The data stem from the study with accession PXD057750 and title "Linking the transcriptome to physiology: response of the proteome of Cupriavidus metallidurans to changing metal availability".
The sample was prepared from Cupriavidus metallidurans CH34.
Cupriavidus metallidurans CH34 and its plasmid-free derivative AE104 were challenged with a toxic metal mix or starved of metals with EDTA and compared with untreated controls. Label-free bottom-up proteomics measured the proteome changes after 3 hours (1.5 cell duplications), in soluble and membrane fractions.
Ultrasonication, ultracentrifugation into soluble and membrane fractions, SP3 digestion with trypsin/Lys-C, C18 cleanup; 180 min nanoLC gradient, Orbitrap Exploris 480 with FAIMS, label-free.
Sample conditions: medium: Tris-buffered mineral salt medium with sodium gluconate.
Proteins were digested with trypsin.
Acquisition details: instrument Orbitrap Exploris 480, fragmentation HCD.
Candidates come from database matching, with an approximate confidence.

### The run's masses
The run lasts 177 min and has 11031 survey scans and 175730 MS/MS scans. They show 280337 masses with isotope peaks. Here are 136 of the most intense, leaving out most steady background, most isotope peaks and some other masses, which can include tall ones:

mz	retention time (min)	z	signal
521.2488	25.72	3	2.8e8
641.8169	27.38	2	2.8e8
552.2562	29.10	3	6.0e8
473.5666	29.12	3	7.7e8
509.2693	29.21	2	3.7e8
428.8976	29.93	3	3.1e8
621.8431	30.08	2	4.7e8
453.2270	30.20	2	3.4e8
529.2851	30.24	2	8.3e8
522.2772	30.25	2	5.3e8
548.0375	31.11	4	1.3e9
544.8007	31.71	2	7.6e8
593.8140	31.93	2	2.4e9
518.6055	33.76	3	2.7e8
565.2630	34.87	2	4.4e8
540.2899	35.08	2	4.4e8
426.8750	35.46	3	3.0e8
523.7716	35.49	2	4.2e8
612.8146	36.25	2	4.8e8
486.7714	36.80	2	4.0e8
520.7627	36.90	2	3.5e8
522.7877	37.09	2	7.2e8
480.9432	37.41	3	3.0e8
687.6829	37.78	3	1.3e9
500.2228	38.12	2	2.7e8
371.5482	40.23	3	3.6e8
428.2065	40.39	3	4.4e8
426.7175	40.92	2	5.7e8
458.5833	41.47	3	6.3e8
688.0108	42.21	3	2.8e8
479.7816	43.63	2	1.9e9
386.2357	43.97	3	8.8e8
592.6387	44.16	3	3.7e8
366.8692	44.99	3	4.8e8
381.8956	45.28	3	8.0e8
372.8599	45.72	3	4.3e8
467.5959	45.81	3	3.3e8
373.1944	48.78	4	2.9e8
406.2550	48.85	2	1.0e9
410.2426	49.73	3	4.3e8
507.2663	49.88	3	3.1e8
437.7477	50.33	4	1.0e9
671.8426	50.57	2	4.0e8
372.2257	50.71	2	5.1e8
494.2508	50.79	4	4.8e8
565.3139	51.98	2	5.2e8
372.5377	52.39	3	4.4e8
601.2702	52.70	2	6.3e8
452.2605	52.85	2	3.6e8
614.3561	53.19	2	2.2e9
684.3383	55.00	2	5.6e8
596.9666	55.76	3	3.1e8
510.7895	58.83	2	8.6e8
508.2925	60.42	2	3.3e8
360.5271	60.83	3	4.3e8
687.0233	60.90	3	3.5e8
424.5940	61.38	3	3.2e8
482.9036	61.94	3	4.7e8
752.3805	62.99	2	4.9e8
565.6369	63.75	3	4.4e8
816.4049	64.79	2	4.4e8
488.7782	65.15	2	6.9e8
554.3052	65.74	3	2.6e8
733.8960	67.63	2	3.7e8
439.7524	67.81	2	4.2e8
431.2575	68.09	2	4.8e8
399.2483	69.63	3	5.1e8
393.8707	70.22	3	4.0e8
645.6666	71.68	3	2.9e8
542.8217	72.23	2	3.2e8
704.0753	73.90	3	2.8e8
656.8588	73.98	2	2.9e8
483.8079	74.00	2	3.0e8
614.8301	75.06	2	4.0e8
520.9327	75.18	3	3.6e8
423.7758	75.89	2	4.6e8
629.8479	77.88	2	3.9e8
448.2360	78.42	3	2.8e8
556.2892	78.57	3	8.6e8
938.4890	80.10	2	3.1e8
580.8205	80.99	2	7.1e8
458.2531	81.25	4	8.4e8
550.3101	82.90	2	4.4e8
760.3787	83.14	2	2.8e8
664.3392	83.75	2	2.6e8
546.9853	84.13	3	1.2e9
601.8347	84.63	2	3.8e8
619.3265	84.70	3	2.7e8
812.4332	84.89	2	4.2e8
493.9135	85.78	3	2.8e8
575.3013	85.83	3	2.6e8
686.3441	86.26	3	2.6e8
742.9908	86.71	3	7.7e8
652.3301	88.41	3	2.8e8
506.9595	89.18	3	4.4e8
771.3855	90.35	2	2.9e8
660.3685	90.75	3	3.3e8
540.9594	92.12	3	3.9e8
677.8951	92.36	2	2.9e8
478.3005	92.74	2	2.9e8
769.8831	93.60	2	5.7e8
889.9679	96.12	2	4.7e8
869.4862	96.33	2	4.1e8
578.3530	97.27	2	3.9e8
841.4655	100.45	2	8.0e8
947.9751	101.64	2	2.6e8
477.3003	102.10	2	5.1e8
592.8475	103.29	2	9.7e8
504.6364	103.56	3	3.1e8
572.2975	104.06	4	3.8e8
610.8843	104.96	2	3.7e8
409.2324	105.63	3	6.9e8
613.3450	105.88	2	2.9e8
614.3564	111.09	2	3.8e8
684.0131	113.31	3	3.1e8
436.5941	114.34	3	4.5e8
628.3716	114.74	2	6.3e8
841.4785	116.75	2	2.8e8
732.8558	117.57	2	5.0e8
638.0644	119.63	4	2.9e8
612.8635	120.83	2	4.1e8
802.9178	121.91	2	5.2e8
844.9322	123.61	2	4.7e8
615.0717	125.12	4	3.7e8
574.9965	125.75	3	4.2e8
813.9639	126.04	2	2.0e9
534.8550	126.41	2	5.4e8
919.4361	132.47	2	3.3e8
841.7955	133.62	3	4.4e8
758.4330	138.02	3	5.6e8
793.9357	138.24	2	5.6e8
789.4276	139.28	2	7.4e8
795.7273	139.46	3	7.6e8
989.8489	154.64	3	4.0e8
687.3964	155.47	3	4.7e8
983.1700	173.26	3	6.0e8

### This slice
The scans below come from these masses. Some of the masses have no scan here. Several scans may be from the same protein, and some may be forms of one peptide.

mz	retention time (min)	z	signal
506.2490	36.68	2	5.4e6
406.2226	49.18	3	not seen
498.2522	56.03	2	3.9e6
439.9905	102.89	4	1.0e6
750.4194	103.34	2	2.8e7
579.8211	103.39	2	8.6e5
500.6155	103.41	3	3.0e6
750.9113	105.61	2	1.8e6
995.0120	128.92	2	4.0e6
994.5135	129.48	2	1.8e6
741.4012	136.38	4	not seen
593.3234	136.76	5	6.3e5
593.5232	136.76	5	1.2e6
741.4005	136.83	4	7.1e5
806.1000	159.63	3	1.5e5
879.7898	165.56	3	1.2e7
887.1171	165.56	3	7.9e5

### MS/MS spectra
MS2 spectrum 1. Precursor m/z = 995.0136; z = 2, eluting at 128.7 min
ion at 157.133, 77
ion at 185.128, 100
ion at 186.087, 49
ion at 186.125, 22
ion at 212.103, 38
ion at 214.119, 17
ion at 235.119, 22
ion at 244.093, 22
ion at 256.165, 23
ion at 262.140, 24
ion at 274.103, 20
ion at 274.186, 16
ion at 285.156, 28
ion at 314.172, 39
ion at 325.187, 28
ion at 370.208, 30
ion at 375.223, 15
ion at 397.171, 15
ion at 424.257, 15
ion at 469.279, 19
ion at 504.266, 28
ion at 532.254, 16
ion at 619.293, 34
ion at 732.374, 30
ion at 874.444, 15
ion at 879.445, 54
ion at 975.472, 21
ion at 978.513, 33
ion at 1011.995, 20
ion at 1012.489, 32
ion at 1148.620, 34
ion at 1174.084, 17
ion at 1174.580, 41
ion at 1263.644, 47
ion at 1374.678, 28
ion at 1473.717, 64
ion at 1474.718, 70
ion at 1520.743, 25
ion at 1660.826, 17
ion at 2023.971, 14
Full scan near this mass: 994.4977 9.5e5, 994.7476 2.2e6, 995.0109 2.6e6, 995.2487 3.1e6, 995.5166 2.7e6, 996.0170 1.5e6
Best match: AIANVEQN(+0.98)GIVFLDEIDK
Certainty: 0.99
Alternative assignments: none
Protein: ATP-dependent protease ATPase subunit HslU (hslU, Q1LS58)
Interpreted peaks:
ion at 157.133, 77 a2
ion at 185.128, 100 b2
ion at 186.087, 49 int. AN
ion at 186.125, 22 int. NV-28
ion at 212.103, 38 unassigned
ion at 214.119, 17 int. NV
ion at 235.119, 22 unassigned
ion at 244.093, 22 int. QN(+0.98)
ion at 256.165, 23 b3
ion at 262.140, 24 y2
ion at 274.103, 20 unassigned
ion at 274.186, 16 unassigned
ion at 285.156, 28 int. ANV
ion at 314.172, 39 unassigned
ion at 325.187, 28 unassigned
ion at 370.208, 30 b4
ion at 375.223, 15 y3
ion at 397.171, 15 unassigned
ion at 424.257, 15 unassigned
ion at 469.279, 19 b5
ion at 504.266, 28 y4
ion at 532.254, 16 unassigned
ion at 619.293, 34 y5
ion at 732.374, 30 y6
ion at 874.444, 15 unassigned
ion at 879.445, 54 y7
ion at 975.472, 21 unassigned
ion at 978.513, 33 y8
ion at 1011.995, 20 unassigned
ion at 1012.489, 32 unassigned
ion at 1148.620, 34 y10
ion at 1174.084, 17 unassigned
ion at 1174.580, 41 unassigned
ion at 1263.644, 47 y11
ion at 1374.678, 28 y12-17
ion at 1473.717, 64 unassigned
ion at 1474.718, 70 unassigned
ion at 1520.743, 25 y13
ion at 1660.826, 17 unassigned
ion at 2023.971, 14 unassigned

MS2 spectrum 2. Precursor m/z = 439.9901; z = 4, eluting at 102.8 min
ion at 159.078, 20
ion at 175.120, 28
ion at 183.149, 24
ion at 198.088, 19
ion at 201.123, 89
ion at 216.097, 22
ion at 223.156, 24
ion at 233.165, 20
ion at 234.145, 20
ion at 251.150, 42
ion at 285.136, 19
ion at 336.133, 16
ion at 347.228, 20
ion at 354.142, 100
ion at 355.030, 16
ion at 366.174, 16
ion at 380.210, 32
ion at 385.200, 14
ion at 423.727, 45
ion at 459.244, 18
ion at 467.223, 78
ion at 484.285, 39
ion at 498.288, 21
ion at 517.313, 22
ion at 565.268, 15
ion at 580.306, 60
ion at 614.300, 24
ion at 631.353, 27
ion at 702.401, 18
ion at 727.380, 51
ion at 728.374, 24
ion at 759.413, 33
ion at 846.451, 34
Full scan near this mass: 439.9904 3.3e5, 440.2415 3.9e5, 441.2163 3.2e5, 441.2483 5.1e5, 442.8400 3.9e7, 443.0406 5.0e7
Best match: TDHILFIASGAFHLSK
Certainty: 0.99
Alternative assignments: none
Protein: ATP-dependent protease ATPase subunit HslU (hslU, Q1LS58)
Interpreted peaks:
ion at 159.078, 20 int. AS
ion at 175.120, 28 unassigned
ion at 183.149, 24 unassigned
ion at 198.088, 19 int. ASG-18
ion at 201.123, 89 int. LS
ion at 216.097, 22 int. ASG
ion at 223.156, 24 int. HI-28
ion at 233.165, 20 unassigned
ion at 234.145, 20 y2
ion at 251.150, 42 int. HI
ion at 285.136, 19 int. FH
ion at 336.133, 16 b3-18
ion at 347.228, 20 y3
ion at 354.142, 100 b3
ion at 355.030, 16 unassigned
ion at 366.174, 16 int. DHI
ion at 380.210, 32 y7^2
ion at 385.200, 14 unassigned
ion at 423.727, 45 y8^2
ion at 459.244, 18 y9^2
ion at 467.223, 78 b4
ion at 484.285, 39 y4
ion at 498.288, 21 unassigned
ion at 517.313, 22 unassigned
ion at 565.268, 15 unassigned
ion at 580.306, 60 b5
ion at 614.300, 24 unassigned
ion at 631.353, 27 y5
ion at 702.401, 18 y6
ion at 727.380, 51 b6
ion at 728.374, 24 unassigned
ion at 759.413, 33 y7
ion at 846.451, 34 y8

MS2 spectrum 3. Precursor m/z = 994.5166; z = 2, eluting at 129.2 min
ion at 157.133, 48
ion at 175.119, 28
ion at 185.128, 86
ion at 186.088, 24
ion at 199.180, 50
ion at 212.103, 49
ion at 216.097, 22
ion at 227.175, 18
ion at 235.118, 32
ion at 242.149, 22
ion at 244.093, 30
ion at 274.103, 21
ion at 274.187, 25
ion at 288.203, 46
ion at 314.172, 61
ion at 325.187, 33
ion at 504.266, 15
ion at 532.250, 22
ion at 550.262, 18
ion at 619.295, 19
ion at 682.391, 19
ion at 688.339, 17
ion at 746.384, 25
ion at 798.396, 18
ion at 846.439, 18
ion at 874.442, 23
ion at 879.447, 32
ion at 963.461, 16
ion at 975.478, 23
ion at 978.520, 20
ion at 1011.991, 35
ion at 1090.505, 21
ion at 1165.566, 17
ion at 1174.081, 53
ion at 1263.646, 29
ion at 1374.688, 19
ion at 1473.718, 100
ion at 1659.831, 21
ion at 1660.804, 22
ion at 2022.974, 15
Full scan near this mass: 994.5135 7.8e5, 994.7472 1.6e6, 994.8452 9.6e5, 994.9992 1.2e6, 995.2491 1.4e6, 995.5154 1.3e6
Compared with scan 1, the neutral mass is about 0.99 Da lighter. The peaks in common include that scan's b2, y4, y5, y7 and y8.
Best match: AIANVEQNGIVFLDEIDK
Certainty: 0.90
Alternative assignments: none
Protein: ATP-dependent protease ATPase subunit HslU (hslU, Q1LS58)
Interpreted peaks:
ion at 157.133, 48 a2
ion at 175.119, 28 unassigned
ion at 185.128, 86 b2
ion at 186.088, 24 unassigned
ion at 199.180, 50 unassigned
ion at 212.103, 49 unassigned
ion at 216.097, 22 unassigned
ion at 227.175, 18 unassigned
ion at 235.118, 32 unassigned
ion at 242.149, 22 unassigned
ion at 244.093, 30 unassigned
ion at 274.103, 21 unassigned
ion at 274.187, 25 unassigned
ion at 288.203, 46 unassigned
ion at 314.172, 61 unassigned
ion at 325.187, 33 unassigned
ion at 504.266, 15 y4
ion at 532.250, 22 unassigned
ion at 550.262, 18 unassigned
ion at 619.295, 19 y5
ion at 682.391, 19 unassigned
ion at 688.339, 17 unassigned
ion at 746.384, 25 unassigned
ion at 798.396, 18 unassigned
ion at 846.439, 18 unassigned
ion at 874.442, 23 unassigned
ion at 879.447, 32 y7
ion at 963.461, 16 unassigned
ion at 975.478, 23 unassigned
ion at 978.520, 20 y8
ion at 1011.991, 35 unassigned
ion at 1090.505, 21 unassigned
ion at 1165.566, 17 unassigned
ion at 1174.081, 53 unassigned
ion at 1263.646, 29 unassigned
ion at 1374.688, 19 unassigned
ion at 1473.718, 100 unassigned
ion at 1659.831, 21 unassigned
ion at 1660.804, 22 unassigned
ion at 2022.974, 15 unassigned
Probably co-isolated: LAEIQDQISDAMLSIPNLPHESVPTGKDETENVEVR, charge 4, m/z 994.50; its peaks: y1 175.119, y2 274.187, b3 314.172, b7 798.396, y8 975.478, y9 1090.505, y13 1473.718, y18 2022.974

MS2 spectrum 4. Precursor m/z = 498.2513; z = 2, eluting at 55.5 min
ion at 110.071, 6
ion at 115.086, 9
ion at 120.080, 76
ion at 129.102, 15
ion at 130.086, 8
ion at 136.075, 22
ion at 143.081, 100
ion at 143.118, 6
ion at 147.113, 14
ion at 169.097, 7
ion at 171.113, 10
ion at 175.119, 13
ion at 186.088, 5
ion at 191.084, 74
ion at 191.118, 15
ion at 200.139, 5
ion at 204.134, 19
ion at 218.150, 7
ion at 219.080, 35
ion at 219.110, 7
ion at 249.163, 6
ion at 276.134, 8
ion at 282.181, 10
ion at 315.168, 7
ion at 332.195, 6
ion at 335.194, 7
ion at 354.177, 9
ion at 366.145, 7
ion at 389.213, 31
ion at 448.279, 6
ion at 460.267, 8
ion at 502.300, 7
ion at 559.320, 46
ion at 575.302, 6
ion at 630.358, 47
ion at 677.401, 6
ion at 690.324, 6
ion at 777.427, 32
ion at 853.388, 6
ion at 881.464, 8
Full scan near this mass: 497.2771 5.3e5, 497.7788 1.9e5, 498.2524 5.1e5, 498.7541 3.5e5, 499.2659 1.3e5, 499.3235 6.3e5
Best match: SMFAGLGQGK
Certainty: 0.99
Alternative assignments: none
Protein: ATP-dependent protease ATPase subunit HslU (hslU, Q1LS58)
Interpreted peaks:
ion at 110.071, 6 unassigned
ion at 115.086, 9 unassigned
ion at 120.080, 76 imm(F)
ion at 129.102, 15 y1-18
ion at 130.086, 8 y1-17
ion at 136.075, 22 unassigned
ion at 143.081, 100 unassigned
ion at 143.118, 6 int. GL-28
ion at 147.113, 14 y1
ion at 169.097, 7 unassigned
ion at 171.113, 10 int. GL
ion at 175.119, 13 unassigned
ion at 186.088, 5 int. GQ
ion at 191.084, 74 a2
ion at 191.118, 15 unassigned
ion at 200.139, 5 unassigned
ion at 204.134, 19 y2
ion at 218.150, 7 unassigned
ion at 219.080, 35 b2
ion at 219.110, 7 unassigned
ion at 249.163, 6 unassigned
ion at 276.134, 8 int. FAG
ion at 282.181, 10 unassigned
ion at 315.168, 7 y3-17
ion at 332.195, 6 y3
ion at 335.194, 7 unassigned
ion at 354.177, 9 unassigned
ion at 366.145, 7 b3
ion at 389.213, 31 y4
ion at 448.279, 6 unassigned
ion at 460.267, 8 unassigned
ion at 502.300, 7 y5
ion at 559.320, 46 y6
ion at 575.302, 6 unassigned
ion at 630.358, 47 y7
ion at 677.401, 6 unassigned
ion at 690.324, 6 unassigned
ion at 777.427, 32 y8
ion at 853.388, 6 unassigned
ion at 881.464, 8 unassigned

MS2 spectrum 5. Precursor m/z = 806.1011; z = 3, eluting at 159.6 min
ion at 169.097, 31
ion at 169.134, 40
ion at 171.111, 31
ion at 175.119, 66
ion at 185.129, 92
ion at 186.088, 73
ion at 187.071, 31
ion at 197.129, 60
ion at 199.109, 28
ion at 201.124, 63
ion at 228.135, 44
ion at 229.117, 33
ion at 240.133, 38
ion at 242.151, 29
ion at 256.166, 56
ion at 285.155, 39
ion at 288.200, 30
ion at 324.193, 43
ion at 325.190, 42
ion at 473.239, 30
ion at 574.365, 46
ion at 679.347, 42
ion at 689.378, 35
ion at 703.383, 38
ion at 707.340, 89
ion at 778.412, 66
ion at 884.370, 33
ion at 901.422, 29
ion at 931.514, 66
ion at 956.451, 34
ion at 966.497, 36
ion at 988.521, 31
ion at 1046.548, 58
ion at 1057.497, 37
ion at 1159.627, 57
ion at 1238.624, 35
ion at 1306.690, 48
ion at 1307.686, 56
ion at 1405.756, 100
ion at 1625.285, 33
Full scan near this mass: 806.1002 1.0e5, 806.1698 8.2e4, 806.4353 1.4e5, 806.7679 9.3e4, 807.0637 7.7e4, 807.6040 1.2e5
Best match: AIANVEQNGIVFLDEIDKIASR picked at isotope +1
Certainty: 0.90
Alternative assignments: none
Protein: ATP-dependent protease ATPase subunit HslU (hslU, Q1LS58)
Interpreted peaks:
ion at 169.097, 31 unassigned
ion at 169.134, 40 unassigned
ion at 171.111, 31 unassigned
ion at 175.119, 66 y1
ion at 185.129, 92 b2
ion at 186.088, 73 unassigned
ion at 187.071, 31 unassigned
ion at 197.129, 60 unassigned
ion at 199.109, 28 unassigned
ion at 201.124, 63 unassigned
ion at 228.135, 44 unassigned
ion at 229.117, 33 unassigned
ion at 240.133, 38 unassigned
ion at 242.151, 29 unassigned
ion at 256.166, 56 b3
ion at 285.155, 39 int. ANV
ion at 288.200, 30 unassigned
ion at 324.193, 43 unassigned
ion at 325.190, 42 unassigned
ion at 473.239, 30 unassigned
ion at 574.365, 46 y5
ion at 679.347, 42 unassigned
ion at 689.378, 35 unassigned
ion at 703.383, 38 y12^2
ion at 707.340, 89 unassigned
ion at 778.412, 66 unassigned
ion at 884.370, 33 unassigned
ion at 901.422, 29 unassigned
ion at 931.514, 66 y8
ion at 956.451, 34 unassigned
ion at 966.497, 36 unassigned
ion at 988.521, 31 unassigned
ion at 1046.548, 58 y9
ion at 1057.497, 37 unassigned
ion at 1159.627, 57 y10
ion at 1238.624, 35 unassigned
ion at 1306.690, 48 y11
ion at 1307.686, 56 y11+i
ion at 1405.756, 100 y12
ion at 1625.285, 33 unassigned

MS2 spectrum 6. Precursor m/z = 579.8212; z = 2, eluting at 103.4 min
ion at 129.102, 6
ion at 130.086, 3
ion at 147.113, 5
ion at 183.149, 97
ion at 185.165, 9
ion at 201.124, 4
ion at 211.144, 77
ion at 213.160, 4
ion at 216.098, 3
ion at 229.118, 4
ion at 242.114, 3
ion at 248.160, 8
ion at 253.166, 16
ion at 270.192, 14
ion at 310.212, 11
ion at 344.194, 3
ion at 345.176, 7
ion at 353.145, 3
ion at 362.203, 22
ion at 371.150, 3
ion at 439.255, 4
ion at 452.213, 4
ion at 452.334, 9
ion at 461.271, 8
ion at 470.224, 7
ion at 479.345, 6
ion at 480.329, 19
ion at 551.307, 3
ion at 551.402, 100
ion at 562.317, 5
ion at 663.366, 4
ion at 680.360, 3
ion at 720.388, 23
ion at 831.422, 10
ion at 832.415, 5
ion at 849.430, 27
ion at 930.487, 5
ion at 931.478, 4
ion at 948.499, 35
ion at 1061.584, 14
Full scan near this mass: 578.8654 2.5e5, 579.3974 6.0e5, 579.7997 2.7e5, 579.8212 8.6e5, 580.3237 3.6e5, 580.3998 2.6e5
Best match: PLVEGTTVNTK
Certainty: 0.99
Alternative assignments: none
Protein: ATP-dependent protease ATPase subunit HslU (hslU, Q1LS58)
Interpreted peaks:
ion at 129.102, 6 y1-18
ion at 130.086, 3 y1-17
ion at 147.113, 5 y1
ion at 183.149, 97 a2
ion at 185.165, 9 int. LV-28
ion at 201.124, 4 int. TV
ion at 211.144, 77 b2
ion at 213.160, 4 int. LV
ion at 216.098, 3 int. NT
ion at 229.118, 4 int. VE
ion at 242.114, 3 unassigned
ion at 248.160, 8 y2
ion at 253.166, 16 unassigned
ion at 270.192, 14 unassigned
ion at 310.212, 11 b3
ion at 344.194, 3 y3-18
ion at 345.176, 7 y3-17
ion at 353.145, 3 unassigned
ion at 362.203, 22 y3
ion at 371.150, 3 unassigned
ion at 439.255, 4 b4
ion at 452.213, 4 unassigned
ion at 452.334, 9 unassigned
ion at 461.271, 8 y4
ion at 470.224, 7 unassigned
ion at 479.345, 6 unassigned
ion at 480.329, 19 unassigned
ion at 551.307, 3 unassigned
ion at 551.402, 100 unassigned
ion at 562.317, 5 y5
ion at 663.366, 4 y6
ion at 680.360, 3 b7-18
ion at 720.388, 23 y7
ion at 831.422, 10 y8-18
ion at 832.415, 5 unassigned
ion at 849.430, 27 y8
ion at 930.487, 5 y9-18
ion at 931.478, 4 y9-17
ion at 948.499, 35 y9
ion at 1061.584, 14 y10

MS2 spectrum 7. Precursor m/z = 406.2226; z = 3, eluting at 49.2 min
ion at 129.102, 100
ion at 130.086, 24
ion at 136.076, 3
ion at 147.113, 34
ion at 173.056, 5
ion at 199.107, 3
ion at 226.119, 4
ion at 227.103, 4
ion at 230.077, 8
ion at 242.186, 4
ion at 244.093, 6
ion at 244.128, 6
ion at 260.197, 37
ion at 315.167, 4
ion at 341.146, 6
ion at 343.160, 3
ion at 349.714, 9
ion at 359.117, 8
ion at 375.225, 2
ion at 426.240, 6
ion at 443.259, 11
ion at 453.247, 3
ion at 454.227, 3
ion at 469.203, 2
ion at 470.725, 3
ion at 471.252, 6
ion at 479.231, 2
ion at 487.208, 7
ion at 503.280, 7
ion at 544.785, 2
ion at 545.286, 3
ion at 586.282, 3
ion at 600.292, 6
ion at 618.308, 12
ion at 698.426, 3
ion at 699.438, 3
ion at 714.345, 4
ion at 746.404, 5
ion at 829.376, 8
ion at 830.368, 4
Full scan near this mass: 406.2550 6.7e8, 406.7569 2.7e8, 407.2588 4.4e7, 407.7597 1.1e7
Best match: KLREGELDEK
Certainty: 0.75
Alternative assignments: none
Protein: ATP-dependent protease ATPase subunit HslU (hslU, Q1LS58), if the peptide is right
Interpreted peaks:
ion at 129.102, 100 y1-18
ion at 130.086, 24 y1-17
ion at 136.076, 3 unassigned
ion at 147.113, 34 y1
ion at 173.056, 5 unassigned
ion at 199.107, 3 unassigned
ion at 226.119, 4 unassigned
ion at 227.103, 4 unassigned
ion at 230.077, 8 unassigned
ion at 242.186, 4 b2
ion at 244.093, 6 unassigned
ion at 244.128, 6 y4-17^2
ion at 260.197, 37 unassigned
ion at 315.167, 4 unassigned
ion at 341.146, 6 unassigned
ion at 343.160, 3 unassigned
ion at 349.714, 9 unassigned
ion at 359.117, 8 unassigned
ion at 375.225, 2 unassigned
ion at 426.240, 6 unassigned
ion at 443.259, 11 unassigned
ion at 453.247, 3 unassigned
ion at 454.227, 3 unassigned
ion at 469.203, 2 unassigned
ion at 470.725, 3 unassigned
ion at 471.252, 6 b8^2
ion at 479.231, 2 y8-18^2
ion at 487.208, 7 unassigned
ion at 503.280, 7 unassigned
ion at 544.785, 2 y9^2
ion at 545.286, 3 unassigned
ion at 586.282, 3 unassigned
ion at 600.292, 6 unassigned
ion at 618.308, 12 unassigned
ion at 698.426, 3 unassigned
ion at 699.438, 3 unassigned
ion at 714.345, 4 unassigned
ion at 746.404, 5 unassigned
ion at 829.376, 8 unassigned
ion at 830.368, 4 unassigned

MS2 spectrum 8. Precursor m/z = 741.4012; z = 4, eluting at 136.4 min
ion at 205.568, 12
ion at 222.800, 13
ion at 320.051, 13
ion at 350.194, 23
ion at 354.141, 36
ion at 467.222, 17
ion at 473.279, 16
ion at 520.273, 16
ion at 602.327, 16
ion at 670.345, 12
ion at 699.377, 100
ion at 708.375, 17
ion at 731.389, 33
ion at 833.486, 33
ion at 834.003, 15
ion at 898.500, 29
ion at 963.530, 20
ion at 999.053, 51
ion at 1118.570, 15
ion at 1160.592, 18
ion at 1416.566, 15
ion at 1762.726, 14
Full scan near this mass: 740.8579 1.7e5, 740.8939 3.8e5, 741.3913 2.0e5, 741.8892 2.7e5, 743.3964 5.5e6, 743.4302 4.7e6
Best match: TDHILFIASGAFHLSKPSDLIPELQGR
Certainty: 0.60
Alternative assignments: none
Protein: ATP-dependent protease ATPase subunit HslU (hslU, Q1LS58), if the peptide is right
Interpreted peaks:
ion at 205.568, 12 unassigned
ion at 222.800, 13 unassigned
ion at 320.051, 13 unassigned
ion at 350.194, 23 y6^2
ion at 354.141, 36 b3
ion at 467.222, 17 b4
ion at 473.279, 16 y4
ion at 520.273, 16 unassigned
ion at 602.327, 16 y5
ion at 670.345, 12 unassigned
ion at 699.377, 100 y6
ion at 708.375, 17 y20^3
ion at 731.389, 33 unassigned
ion at 833.486, 33 unassigned
ion at 834.003, 15 unassigned
ion at 898.500, 29 unassigned
ion at 963.530, 20 unassigned
ion at 999.053, 51 unassigned
ion at 1118.570, 15 unassigned
ion at 1160.592, 18 unassigned
ion at 1416.566, 15 unassigned
ion at 1762.726, 14 unassigned

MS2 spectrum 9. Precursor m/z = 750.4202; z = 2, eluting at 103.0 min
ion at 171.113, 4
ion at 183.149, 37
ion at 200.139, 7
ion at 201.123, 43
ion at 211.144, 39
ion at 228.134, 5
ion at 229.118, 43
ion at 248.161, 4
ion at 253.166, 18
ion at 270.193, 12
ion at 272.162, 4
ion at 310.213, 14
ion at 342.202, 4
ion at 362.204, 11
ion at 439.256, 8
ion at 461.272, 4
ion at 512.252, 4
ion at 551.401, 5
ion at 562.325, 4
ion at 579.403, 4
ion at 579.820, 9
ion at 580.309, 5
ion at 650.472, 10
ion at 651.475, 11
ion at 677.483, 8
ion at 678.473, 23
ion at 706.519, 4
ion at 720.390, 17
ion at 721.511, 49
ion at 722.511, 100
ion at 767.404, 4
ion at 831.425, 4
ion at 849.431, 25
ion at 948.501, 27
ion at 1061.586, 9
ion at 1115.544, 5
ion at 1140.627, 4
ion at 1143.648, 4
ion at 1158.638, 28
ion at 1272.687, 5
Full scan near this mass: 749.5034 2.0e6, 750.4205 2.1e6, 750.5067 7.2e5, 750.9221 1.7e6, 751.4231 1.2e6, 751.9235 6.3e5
Compared with scan 6, this peptide measures about 341.20 Da heavier. Recurring here: scan 6's y2, y3, y4, y5, y7, y8, y9 and y10.
Best match: DLLPLVEGTTVNTK
Certainty: 0.99
Alternative assignments: none
Protein: ATP-dependent protease ATPase subunit HslU (hslU, Q1LS58)
Interpreted peaks:
ion at 171.113, 4 unassigned
ion at 183.149, 37 unassigned
ion at 200.139, 7 unassigned
ion at 201.123, 43 a2
ion at 211.144, 39 unassigned
ion at 228.134, 5 unassigned
ion at 229.118, 43 b2
ion at 248.161, 4 y2
ion at 253.166, 18 unassigned
ion at 270.193, 12 unassigned
ion at 272.162, 4 unassigned
ion at 310.213, 14 int. PLV
ion at 342.202, 4 b3
ion at 362.204, 11 y3
ion at 439.256, 8 b4
ion at 461.272, 4 y4
ion at 512.252, 4 unassigned
ion at 551.401, 5 unassigned
ion at 562.325, 4 y5
ion at 579.403, 4 unassigned
ion at 579.820, 9 y11^2
ion at 580.309, 5 unassigned
ion at 650.472, 10 unassigned
ion at 651.475, 11 unassigned
ion at 677.483, 8 unassigned
ion at 678.473, 23 unassigned
ion at 706.519, 4 unassigned
ion at 720.390, 17 y7
ion at 721.511, 49 unassigned
ion at 722.511, 100 unassigned
ion at 767.404, 4 unassigned
ion at 831.425, 4 y8-18
ion at 849.431, 25 y8
ion at 948.501, 27 y9
ion at 1061.586, 9 y10
ion at 1115.544, 5 unassigned
ion at 1140.627, 4 y11-18
ion at 1143.648, 4 unassigned
ion at 1158.638, 28 y11
ion at 1272.687, 5 unassigned

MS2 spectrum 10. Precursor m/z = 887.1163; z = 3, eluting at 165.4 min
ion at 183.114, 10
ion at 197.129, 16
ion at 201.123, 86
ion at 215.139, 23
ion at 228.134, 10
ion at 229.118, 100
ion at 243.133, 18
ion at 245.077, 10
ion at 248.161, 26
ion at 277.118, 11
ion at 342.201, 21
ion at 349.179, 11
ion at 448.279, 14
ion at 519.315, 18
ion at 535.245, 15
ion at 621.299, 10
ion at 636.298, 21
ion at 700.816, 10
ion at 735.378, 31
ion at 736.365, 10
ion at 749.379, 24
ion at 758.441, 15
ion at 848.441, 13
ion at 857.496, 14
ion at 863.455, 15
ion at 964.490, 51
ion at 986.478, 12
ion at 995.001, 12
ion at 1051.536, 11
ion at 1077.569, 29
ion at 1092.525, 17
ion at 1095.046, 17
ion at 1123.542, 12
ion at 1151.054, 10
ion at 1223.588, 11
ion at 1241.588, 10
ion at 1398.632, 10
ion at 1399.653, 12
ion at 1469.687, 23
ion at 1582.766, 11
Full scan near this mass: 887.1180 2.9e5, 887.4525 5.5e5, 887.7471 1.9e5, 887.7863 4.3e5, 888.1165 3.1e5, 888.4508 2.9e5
Best match: VELESLSVQDFEAILTQTDASLTK and a sodium ion in place of a proton (+21.982 Da), position not fixed by the fragments
Certainty: 0.90
Alternative assignments: none
Protein: ATP-dependent protease ATPase subunit HslU (hslU, Q1LS58)
Interpreted peaks:
ion at 183.114, 10 unassigned
ion at 197.129, 16 int. LT-18
ion at 201.123, 86 a2
ion at 215.139, 23 int. LT
ion at 228.134, 10 int. VQ
ion at 229.118, 100 b2
ion at 243.133, 18 int. EL
ion at 245.077, 10 unassigned
ion at 248.161, 26 y2
ion at 277.118, 11 int. FE
ion at 342.201, 21 b3
ion at 349.179, 11 unassigned
ion at 448.279, 14 y4
ion at 519.315, 18 y5
ion at 535.245, 15 unassigned
ion at 621.299, 10 unassigned
ion at 636.298, 21 unassigned
ion at 700.816, 10 unassigned
ion at 735.378, 31 y7
ion at 736.365, 10 unassigned
ion at 749.379, 24 unassigned
ion at 758.441, 15 unassigned
ion at 848.441, 13 unassigned
ion at 857.496, 14 unassigned
ion at 863.455, 15 y8
ion at 964.490, 51 y9
ion at 986.478, 12 y18-17^2
ion at 995.001, 12 y18^2
ion at 1051.536, 11 y19^2
ion at 1077.569, 29 y10
ion at 1092.525, 17 unassigned
ion at 1095.046, 17 y20^2
ion at 1123.542, 12 unassigned
ion at 1151.054, 10 y21-17^2
ion at 1223.588, 11 unassigned
ion at 1241.588, 10 unassigned
ion at 1398.632, 10 b12
ion at 1399.653, 12 unassigned
ion at 1469.687, 23 b13
ion at 1582.766, 11 b14

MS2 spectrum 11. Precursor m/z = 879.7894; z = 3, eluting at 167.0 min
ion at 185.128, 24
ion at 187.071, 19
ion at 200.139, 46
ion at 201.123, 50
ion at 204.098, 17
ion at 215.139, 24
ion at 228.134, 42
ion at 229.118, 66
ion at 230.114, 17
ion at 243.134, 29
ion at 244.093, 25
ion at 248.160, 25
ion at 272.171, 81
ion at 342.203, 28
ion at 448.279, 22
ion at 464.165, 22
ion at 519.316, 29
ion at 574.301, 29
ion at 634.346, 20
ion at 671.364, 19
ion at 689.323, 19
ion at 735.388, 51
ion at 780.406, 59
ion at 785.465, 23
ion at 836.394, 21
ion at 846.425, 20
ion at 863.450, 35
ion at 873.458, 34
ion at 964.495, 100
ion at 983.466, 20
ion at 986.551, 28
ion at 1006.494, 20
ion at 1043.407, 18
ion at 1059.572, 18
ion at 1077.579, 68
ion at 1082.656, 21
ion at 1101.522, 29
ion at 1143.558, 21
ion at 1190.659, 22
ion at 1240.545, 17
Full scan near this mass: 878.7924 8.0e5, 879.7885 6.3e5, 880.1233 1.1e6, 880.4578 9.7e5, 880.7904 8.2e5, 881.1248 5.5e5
Against scan 10, this peptide measures about 21.98 Da lighter. Recurring here: that scan's b3, y2, y4, y5, y7, y8, y9 and y10.
Best match: VELESLSVQDFEAILTQTDASLTK
Certainty: 0.99
Alternative assignments: none
Protein: ATP-dependent protease ATPase subunit HslU (hslU, Q1LS58)
Interpreted peaks:
ion at 185.128, 24 int. AI
ion at 187.071, 19 int. DA
ion at 200.139, 46 int. VQ-28
ion at 201.123, 50 a2
ion at 204.098, 17 unassigned
ion at 215.139, 24 int. LT
ion at 228.134, 42 int. VQ
ion at 229.118, 66 b2
ion at 230.114, 17 int. TQ
ion at 243.134, 29 int. EL
ion at 244.093, 25 int. QD
ion at 248.160, 25 y2
ion at 272.171, 81 unassigned
ion at 342.203, 28 b3
ion at 448.279, 22 y4
ion at 464.165, 22 unassigned
ion at 519.316, 29 y5
ion at 574.301, 29 unassigned
ion at 634.346, 20 y6
ion at 671.364, 19 b6
ion at 689.323, 19 unassigned
ion at 735.388, 51 y7
ion at 780.406, 59 unassigned
ion at 785.465, 23 unassigned
ion at 836.394, 21 unassigned
ion at 846.425, 20 y8-17
ion at 863.450, 35 y8
ion at 873.458, 34 unassigned
ion at 964.495, 100 y9
ion at 983.466, 20 unassigned
ion at 986.551, 28 unassigned
ion at 1006.494, 20 unassigned
ion at 1043.407, 18 unassigned
ion at 1059.572, 18 y10-18
ion at 1077.579, 68 y10
ion at 1082.656, 21 unassigned
ion at 1101.522, 29 unassigned
ion at 1143.558, 21 unassigned
ion at 1190.659, 22 y11
ion at 1240.545, 17 unassigned

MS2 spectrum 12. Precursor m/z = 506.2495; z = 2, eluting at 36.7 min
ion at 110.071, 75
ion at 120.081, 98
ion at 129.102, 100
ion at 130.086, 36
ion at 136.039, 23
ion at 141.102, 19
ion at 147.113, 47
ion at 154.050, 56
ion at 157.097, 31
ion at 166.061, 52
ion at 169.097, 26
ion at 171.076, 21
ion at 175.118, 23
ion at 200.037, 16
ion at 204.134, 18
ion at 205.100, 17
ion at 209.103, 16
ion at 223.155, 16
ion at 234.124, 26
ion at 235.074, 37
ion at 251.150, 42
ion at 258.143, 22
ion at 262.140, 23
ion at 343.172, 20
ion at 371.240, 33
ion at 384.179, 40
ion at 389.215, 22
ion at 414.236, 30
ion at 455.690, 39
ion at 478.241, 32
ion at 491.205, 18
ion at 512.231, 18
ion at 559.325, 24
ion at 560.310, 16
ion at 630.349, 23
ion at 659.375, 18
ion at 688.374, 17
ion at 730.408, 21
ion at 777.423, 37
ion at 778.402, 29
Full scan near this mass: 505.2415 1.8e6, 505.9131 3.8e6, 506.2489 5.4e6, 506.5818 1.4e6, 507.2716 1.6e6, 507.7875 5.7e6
Compared with scan 4, this peptide measures about 16.00 Da heavier. Recurring here: scan 4's y1, y2, y4, y6, y7 and y8. Moved by the same mass: scan 4's b2 to 235.074.
Best match: SM(+15.99)FAGLGQGK
Certainty: 0.99
Alternative assignments: none
Protein: ATP-dependent protease ATPase subunit HslU (hslU, Q1LS58)
Interpreted peaks:
ion at 110.071, 75 unassigned
ion at 120.081, 98 imm(F)
ion at 129.102, 100 y1-18
ion at 130.086, 36 y1-17
ion at 136.039, 23 unassigned
ion at 141.102, 19 unassigned
ion at 147.113, 47 y1
ion at 154.050, 56 unassigned
ion at 157.097, 31 unassigned
ion at 166.061, 52 unassigned
ion at 169.097, 26 unassigned
ion at 171.076, 21 b2-64
ion at 175.118, 23 unassigned
ion at 200.037, 16 unassigned
ion at 204.134, 18 y2
ion at 205.100, 17 unassigned
ion at 209.103, 16 unassigned
ion at 223.155, 16 unassigned
ion at 234.124, 26 unassigned
ion at 235.074, 37 b2
ion at 251.150, 42 unassigned
ion at 258.143, 22 unassigned
ion at 262.140, 23 unassigned
ion at 343.172, 20 unassigned
ion at 371.240, 33 unassigned
ion at 384.179, 40 unassigned
ion at 389.215, 22 y4
ion at 414.236, 30 unassigned
ion at 455.690, 39 unassigned
ion at 478.241, 32 unassigned
ion at 491.205, 18 unassigned
ion at 512.231, 18 unassigned
ion at 559.325, 24 y6
ion at 560.310, 16 unassigned
ion at 630.349, 23 y7
ion at 659.375, 18 unassigned
ion at 688.374, 17 unassigned
ion at 730.408, 21 unassigned
ion at 777.423, 37 y8
ion at 778.402, 29 unassigned

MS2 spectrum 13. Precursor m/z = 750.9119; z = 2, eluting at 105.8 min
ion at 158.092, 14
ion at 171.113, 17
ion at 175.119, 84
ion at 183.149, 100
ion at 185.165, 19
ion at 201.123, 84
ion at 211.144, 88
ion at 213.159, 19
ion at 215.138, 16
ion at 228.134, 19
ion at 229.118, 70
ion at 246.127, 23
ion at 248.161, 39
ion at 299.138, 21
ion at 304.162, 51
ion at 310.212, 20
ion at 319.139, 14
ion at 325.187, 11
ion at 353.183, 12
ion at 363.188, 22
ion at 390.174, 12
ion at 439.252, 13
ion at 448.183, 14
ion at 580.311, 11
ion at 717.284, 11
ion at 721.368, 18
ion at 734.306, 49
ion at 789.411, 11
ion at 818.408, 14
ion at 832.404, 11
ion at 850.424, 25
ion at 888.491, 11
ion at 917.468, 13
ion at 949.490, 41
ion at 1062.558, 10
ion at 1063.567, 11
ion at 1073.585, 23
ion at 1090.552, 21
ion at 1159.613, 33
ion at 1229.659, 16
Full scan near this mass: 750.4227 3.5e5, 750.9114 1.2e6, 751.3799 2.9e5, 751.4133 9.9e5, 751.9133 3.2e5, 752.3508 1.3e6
Compared with scan 9, this peptide measures about 0.98 Da heavier. Recurring here: that scan's b2, b4 and y2. Moved by the same mass: scan 9's y3 to 363.188, y7 to 721.368, y8 to 850.424, y9 to 949.490, y10 to 1062.558.
Best match: DLLPLVEGTTVN(+0.98)TK
Certainty: 0.99
Alternative assignments: none
Protein: ATP-dependent protease ATPase subunit HslU (hslU, Q1LS58)
Interpreted peaks:
ion at 158.092, 14 unassigned
ion at 171.113, 17 unassigned
ion at 175.119, 84 unassigned
ion at 183.149, 100 unassigned
ion at 185.165, 19 unassigned
ion at 201.123, 84 a2
ion at 211.144, 88 unassigned
ion at 213.159, 19 unassigned
ion at 215.138, 16 unassigned
ion at 228.134, 19 unassigned
ion at 229.118, 70 b2
ion at 246.127, 23 unassigned
ion at 248.161, 39 y2
ion at 299.138, 21 unassigned
ion at 304.162, 51 unassigned
ion at 310.212, 20 int. PLV
ion at 319.139, 14 unassigned
ion at 325.187, 11 unassigned
ion at 353.183, 12 unassigned
ion at 363.188, 22 y3
ion at 390.174, 12 unassigned
ion at 439.252, 13 b4
ion at 448.183, 14 unassigned
ion at 580.311, 11 y11^2
ion at 717.284, 11 unassigned
ion at 721.368, 18 y7
ion at 734.306, 49 unassigned
ion at 789.411, 11 unassigned
ion at 818.408, 14 unassigned
ion at 832.404, 11 y8-18
ion at 850.424, 25 y8
ion at 888.491, 11 unassigned
ion at 917.468, 13 unassigned
ion at 949.490, 41 y9
ion at 1062.558, 10 y10
ion at 1063.567, 11 y10+i
ion at 1073.585, 23 unassigned
ion at 1090.552, 21 unassigned
ion at 1159.613, 33 y11
ion at 1229.659, 16 unassigned

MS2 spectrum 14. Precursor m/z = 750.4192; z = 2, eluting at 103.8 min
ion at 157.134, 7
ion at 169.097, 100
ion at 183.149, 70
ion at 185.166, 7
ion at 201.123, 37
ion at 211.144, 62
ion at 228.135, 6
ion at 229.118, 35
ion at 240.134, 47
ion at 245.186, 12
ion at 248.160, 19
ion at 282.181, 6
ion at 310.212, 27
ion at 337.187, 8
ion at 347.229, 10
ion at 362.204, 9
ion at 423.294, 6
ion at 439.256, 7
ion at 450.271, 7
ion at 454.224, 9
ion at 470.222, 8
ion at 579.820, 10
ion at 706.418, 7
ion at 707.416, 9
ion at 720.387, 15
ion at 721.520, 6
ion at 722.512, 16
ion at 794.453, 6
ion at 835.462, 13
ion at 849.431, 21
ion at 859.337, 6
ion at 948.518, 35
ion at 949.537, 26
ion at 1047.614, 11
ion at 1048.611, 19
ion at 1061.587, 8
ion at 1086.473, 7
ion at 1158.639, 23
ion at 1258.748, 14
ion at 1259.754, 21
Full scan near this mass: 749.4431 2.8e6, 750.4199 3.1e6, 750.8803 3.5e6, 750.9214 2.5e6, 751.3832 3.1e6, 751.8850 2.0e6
Same precursor as scan 9. Shared peaks include that scan's b4, y2, y3, y7, y8, y10, y11 and y11^2.
Best match: DLLPLVEGTTVNTK
Certainty: 0.99
Alternative assignments: none
Protein: ATP-dependent protease ATPase subunit HslU (hslU, Q1LS58)
Interpreted peaks:
ion at 157.134, 7 unassigned
ion at 169.097, 100 unassigned
ion at 183.149, 70 unassigned
ion at 185.166, 7 unassigned
ion at 201.123, 37 a2
ion at 211.144, 62 unassigned
ion at 228.135, 6 unassigned
ion at 229.118, 35 b2
ion at 240.134, 47 unassigned
ion at 245.186, 12 unassigned
ion at 248.160, 19 y2
ion at 282.181, 6 unassigned
ion at 310.212, 27 int. PLV
ion at 337.187, 8 unassigned
ion at 347.229, 10 unassigned
ion at 362.204, 9 y3
ion at 423.294, 6 int. LPLV
ion at 439.256, 7 b4
ion at 450.271, 7 unassigned
ion at 454.224, 9 unassigned
ion at 470.222, 8 unassigned
ion at 579.820, 10 y11^2
ion at 706.418, 7 unassigned
ion at 707.416, 9 unassigned
ion at 720.387, 15 y7
ion at 721.520, 6 unassigned
ion at 722.512, 16 unassigned
ion at 794.453, 6 unassigned
ion at 835.462, 13 unassigned
ion at 849.431, 21 y8
ion at 859.337, 6 unassigned
ion at 948.518, 35 unassigned
ion at 949.537, 26 unassigned
ion at 1047.614, 11 unassigned
ion at 1048.611, 19 unassigned
ion at 1061.587, 8 y10
ion at 1086.473, 7 unassigned
ion at 1158.639, 23 y11
ion at 1258.748, 14 unassigned
ion at 1259.754, 21 unassigned

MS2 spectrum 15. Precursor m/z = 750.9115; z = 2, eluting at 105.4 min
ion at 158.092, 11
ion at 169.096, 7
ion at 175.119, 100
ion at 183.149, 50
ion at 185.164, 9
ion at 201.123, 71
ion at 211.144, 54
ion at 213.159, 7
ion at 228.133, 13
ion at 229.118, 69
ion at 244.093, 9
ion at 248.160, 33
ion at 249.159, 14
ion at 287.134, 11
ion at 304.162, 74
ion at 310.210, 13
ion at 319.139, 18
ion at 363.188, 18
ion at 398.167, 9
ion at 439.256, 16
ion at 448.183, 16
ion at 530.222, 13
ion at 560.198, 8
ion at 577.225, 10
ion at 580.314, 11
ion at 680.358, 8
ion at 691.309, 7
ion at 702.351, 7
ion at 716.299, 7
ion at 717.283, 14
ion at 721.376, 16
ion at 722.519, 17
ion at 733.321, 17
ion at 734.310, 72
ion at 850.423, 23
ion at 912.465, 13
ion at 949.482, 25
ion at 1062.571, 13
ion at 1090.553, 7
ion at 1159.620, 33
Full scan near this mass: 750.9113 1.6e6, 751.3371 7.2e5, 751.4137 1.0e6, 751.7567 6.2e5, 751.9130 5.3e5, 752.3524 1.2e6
The same precursor as scan 13 and at about the same time. The peaks in common include that scan's y2, y3, y7, y8, y9, y10, y11 and y11^2.
Best match: DLLPLVEGTTVN(+0.98)TK
Certainty: 0.99
Alternative assignments: none
Protein: ATP-dependent protease ATPase subunit HslU (hslU, Q1LS58)
Interpreted peaks:
ion at 158.092, 11 unassigned
ion at 169.096, 7 unassigned
ion at 175.119, 100 unassigned
ion at 183.149, 50 unassigned
ion at 185.164, 9 unassigned
ion at 201.123, 71 a2
ion at 211.144, 54 unassigned
ion at 213.159, 7 unassigned
ion at 228.133, 13 unassigned
ion at 229.118, 69 b2
ion at 244.093, 9 unassigned
ion at 248.160, 33 y2
ion at 249.159, 14 unassigned
ion at 287.134, 11 unassigned
ion at 304.162, 74 unassigned
ion at 310.210, 13 int. PLV
ion at 319.139, 18 unassigned
ion at 363.188, 18 y3
ion at 398.167, 9 unassigned
ion at 439.256, 16 b4
ion at 448.183, 16 unassigned
ion at 530.222, 13 unassigned
ion at 560.198, 8 unassigned
ion at 577.225, 10 unassigned
ion at 580.314, 11 y11^2
ion at 680.358, 8 unassigned
ion at 691.309, 7 unassigned
ion at 702.351, 7 unassigned
ion at 716.299, 7 unassigned
ion at 717.283, 14 unassigned
ion at 721.376, 16 y7
ion at 722.519, 17 unassigned
ion at 733.321, 17 unassigned
ion at 734.310, 72 unassigned
ion at 850.423, 23 y8
ion at 912.465, 13 unassigned
ion at 949.482, 25 y9
ion at 1062.571, 13 y10
ion at 1090.553, 7 unassigned
ion at 1159.620, 33 y11

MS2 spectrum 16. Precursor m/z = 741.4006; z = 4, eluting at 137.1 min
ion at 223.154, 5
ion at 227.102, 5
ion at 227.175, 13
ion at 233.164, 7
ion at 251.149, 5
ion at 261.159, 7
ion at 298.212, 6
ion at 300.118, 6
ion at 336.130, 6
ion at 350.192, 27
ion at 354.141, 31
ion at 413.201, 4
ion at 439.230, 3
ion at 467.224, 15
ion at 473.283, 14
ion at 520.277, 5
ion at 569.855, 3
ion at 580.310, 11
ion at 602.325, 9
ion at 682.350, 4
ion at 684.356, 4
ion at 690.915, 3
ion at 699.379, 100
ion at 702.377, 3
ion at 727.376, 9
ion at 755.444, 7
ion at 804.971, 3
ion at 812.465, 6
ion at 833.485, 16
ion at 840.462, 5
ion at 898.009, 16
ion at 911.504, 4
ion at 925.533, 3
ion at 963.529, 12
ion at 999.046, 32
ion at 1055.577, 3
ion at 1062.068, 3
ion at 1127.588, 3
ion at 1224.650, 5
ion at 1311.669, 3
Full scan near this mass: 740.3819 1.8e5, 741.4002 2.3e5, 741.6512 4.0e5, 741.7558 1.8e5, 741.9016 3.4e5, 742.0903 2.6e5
Relative to scan 2, this peptide measures about 1205.64 Da heavier. Recurring here: scan 2's b3, b4, b5 and b6. Shifted by that mass, divided by the ion's charge: that scan's y9^2 to 1062.068 (y20^2 here).
Best match: TDHILFIASGAFHLSKPSDLIPELQGR
Certainty: 0.99
Alternative assignments: none
Protein: ATP-dependent protease ATPase subunit HslU (hslU, Q1LS58)
Interpreted peaks:
ion at 223.154, 5 int. HI-28
ion at 227.102, 5 int. PE
ion at 227.175, 13 int. IL
ion at 233.164, 7 int. LF-28
ion at 251.149, 5 int. HI
ion at 261.159, 7 int. LF
ion at 298.212, 6 unassigned
ion at 300.118, 6 int. PSD
ion at 336.130, 6 b3-18
ion at 350.192, 27 y6^2
ion at 354.141, 31 b3
ion at 413.201, 4 int. PSDL
ion at 439.230, 3 a4
ion at 467.224, 15 b4
ion at 473.283, 14 y4
ion at 520.277, 5 unassigned
ion at 569.855, 3 unassigned
ion at 580.310, 11 b5
ion at 602.325, 9 y5
ion at 682.350, 4 y6-17
ion at 684.356, 4 unassigned
ion at 690.915, 3 unassigned
ion at 699.379, 100 y6
ion at 702.377, 3 unassigned
ion at 727.376, 9 b6
ion at 755.444, 7 unassigned
ion at 804.971, 3 unassigned
ion at 812.465, 6 y7
ion at 833.485, 16 unassigned
ion at 840.462, 5 b7
ion at 898.009, 16 unassigned
ion at 911.504, 4 b8
ion at 925.533, 3 unassigned
ion at 963.529, 12 unassigned
ion at 999.046, 32 unassigned
ion at 1055.577, 3 unassigned
ion at 1062.068, 3 y20^2
ion at 1127.588, 3 unassigned
ion at 1224.650, 5 y11
ion at 1311.669, 3 unassigned

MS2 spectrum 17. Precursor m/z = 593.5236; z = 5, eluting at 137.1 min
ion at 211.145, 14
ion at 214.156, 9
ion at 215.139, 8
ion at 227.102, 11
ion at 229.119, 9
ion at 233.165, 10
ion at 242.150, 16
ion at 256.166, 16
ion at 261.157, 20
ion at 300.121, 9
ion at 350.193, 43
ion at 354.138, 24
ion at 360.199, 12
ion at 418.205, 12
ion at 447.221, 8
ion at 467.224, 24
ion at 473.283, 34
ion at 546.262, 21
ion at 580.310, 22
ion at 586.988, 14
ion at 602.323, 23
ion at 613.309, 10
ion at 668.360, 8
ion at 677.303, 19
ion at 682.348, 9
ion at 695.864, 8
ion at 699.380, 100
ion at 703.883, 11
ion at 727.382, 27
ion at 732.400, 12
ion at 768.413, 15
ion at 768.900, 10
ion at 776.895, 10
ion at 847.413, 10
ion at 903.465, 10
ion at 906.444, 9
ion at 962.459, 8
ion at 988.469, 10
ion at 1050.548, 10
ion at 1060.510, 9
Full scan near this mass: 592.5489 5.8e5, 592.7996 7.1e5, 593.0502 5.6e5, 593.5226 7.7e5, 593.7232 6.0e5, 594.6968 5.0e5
Best match: TDHILFIASGAFHLSKPSDLIPELQGR picked at isotope +1
Certainty: 0.90
Alternative assignments: none
Protein: ATP-dependent protease ATPase subunit HslU (hslU, Q1LS58)
Interpreted peaks:
ion at 211.145, 14 int. IP
ion at 214.156, 9 int. LQ-28
ion at 215.139, 8 unassigned
ion at 227.102, 11 int. PE
ion at 229.119, 9 int. DL
ion at 233.165, 10 unassigned
ion at 242.150, 16 int. LQ
ion at 256.166, 16 unassigned
ion at 261.157, 20 unassigned
ion at 300.121, 9 int. PSD
ion at 350.193, 43 y6^2
ion at 354.138, 24 b3
ion at 360.199, 12 y3
ion at 418.205, 12 unassigned
ion at 447.221, 8 unassigned
ion at 467.224, 24 b4
ion at 473.283, 34 y4
ion at 546.262, 21 unassigned
ion at 580.310, 22 b5
ion at 586.988, 14 unassigned
ion at 602.323, 23 y5
ion at 613.309, 10 unassigned
ion at 668.360, 8 y12-17^2
ion at 677.303, 19 unassigned
ion at 682.348, 9 y6-17
ion at 695.864, 8 unassigned
ion at 699.380, 100 y6
ion at 703.883, 11 unassigned
ion at 727.382, 27 b6
ion at 732.400, 12 unassigned
ion at 768.413, 15 unassigned
ion at 768.900, 10 unassigned
ion at 776.895, 10 unassigned
ion at 847.413, 10 unassigned
ion at 903.465, 10 unassigned
ion at 906.444, 9 unassigned
ion at 962.459, 8 unassigned
ion at 988.469, 10 unassigned
ion at 1050.548, 10 unassigned
ion at 1060.510, 9 unassigned

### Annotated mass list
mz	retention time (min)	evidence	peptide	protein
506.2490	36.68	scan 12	SM(+15.99)FAGLGQGK	hslU
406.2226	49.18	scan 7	KLREGELDEK (uncertain)	hslU, if the peptide is right
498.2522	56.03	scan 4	SMFAGLGQGK	hslU
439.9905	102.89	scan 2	TDHILFIASGAFHLSK	hslU
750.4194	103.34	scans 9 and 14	DLLPLVEGTTVNTK	hslU
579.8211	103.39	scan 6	PLVEGTTVNTK	hslU
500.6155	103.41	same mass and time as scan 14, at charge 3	DLLPLVEGTTVNTK	hslU
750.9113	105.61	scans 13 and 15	DLLPLVEGTTVN(+0.98)TK	hslU
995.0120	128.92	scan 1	AIANVEQN(+0.98)GIVFLDEIDK	hslU
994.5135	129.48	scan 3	AIANVEQNGIVFLDEIDK	hslU
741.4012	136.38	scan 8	TDHILFIASGAFHLSKPSDLIPELQGR (uncertain)	hslU, if the peptide is right
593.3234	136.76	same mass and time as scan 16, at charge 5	TDHILFIASGAFHLSKPSDLIPELQGR	hslU
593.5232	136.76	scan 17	TDHILFIASGAFHLSKPSDLIPELQGR picked at isotope +1	hslU
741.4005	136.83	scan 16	TDHILFIASGAFHLSKPSDLIPELQGR	hslU
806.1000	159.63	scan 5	AIANVEQNGIVFLDEIDKIASR picked at isotope +1	hslU
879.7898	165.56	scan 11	VELESLSVQDFEAILTQTDASLTK	hslU
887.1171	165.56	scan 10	VELESLSVQDFEAILTQTDASLTK with a sodium ion in place of a proton (+21.982 Da); the site is not settled	hslU

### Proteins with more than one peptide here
- Scans 1, 2, 3, 4, 5, 6, 9, 10, 11, 12, 13, 14, 15, 16 and 17: 8 peptides of ATP-dependent protease ATPase subunit HslU (hslU, Q1LS58). These scans cover residues 197-206, 239-260, 276-289, 295-321 and 326-349 of its 439 residues. Scans 7 and 8 may belong here too.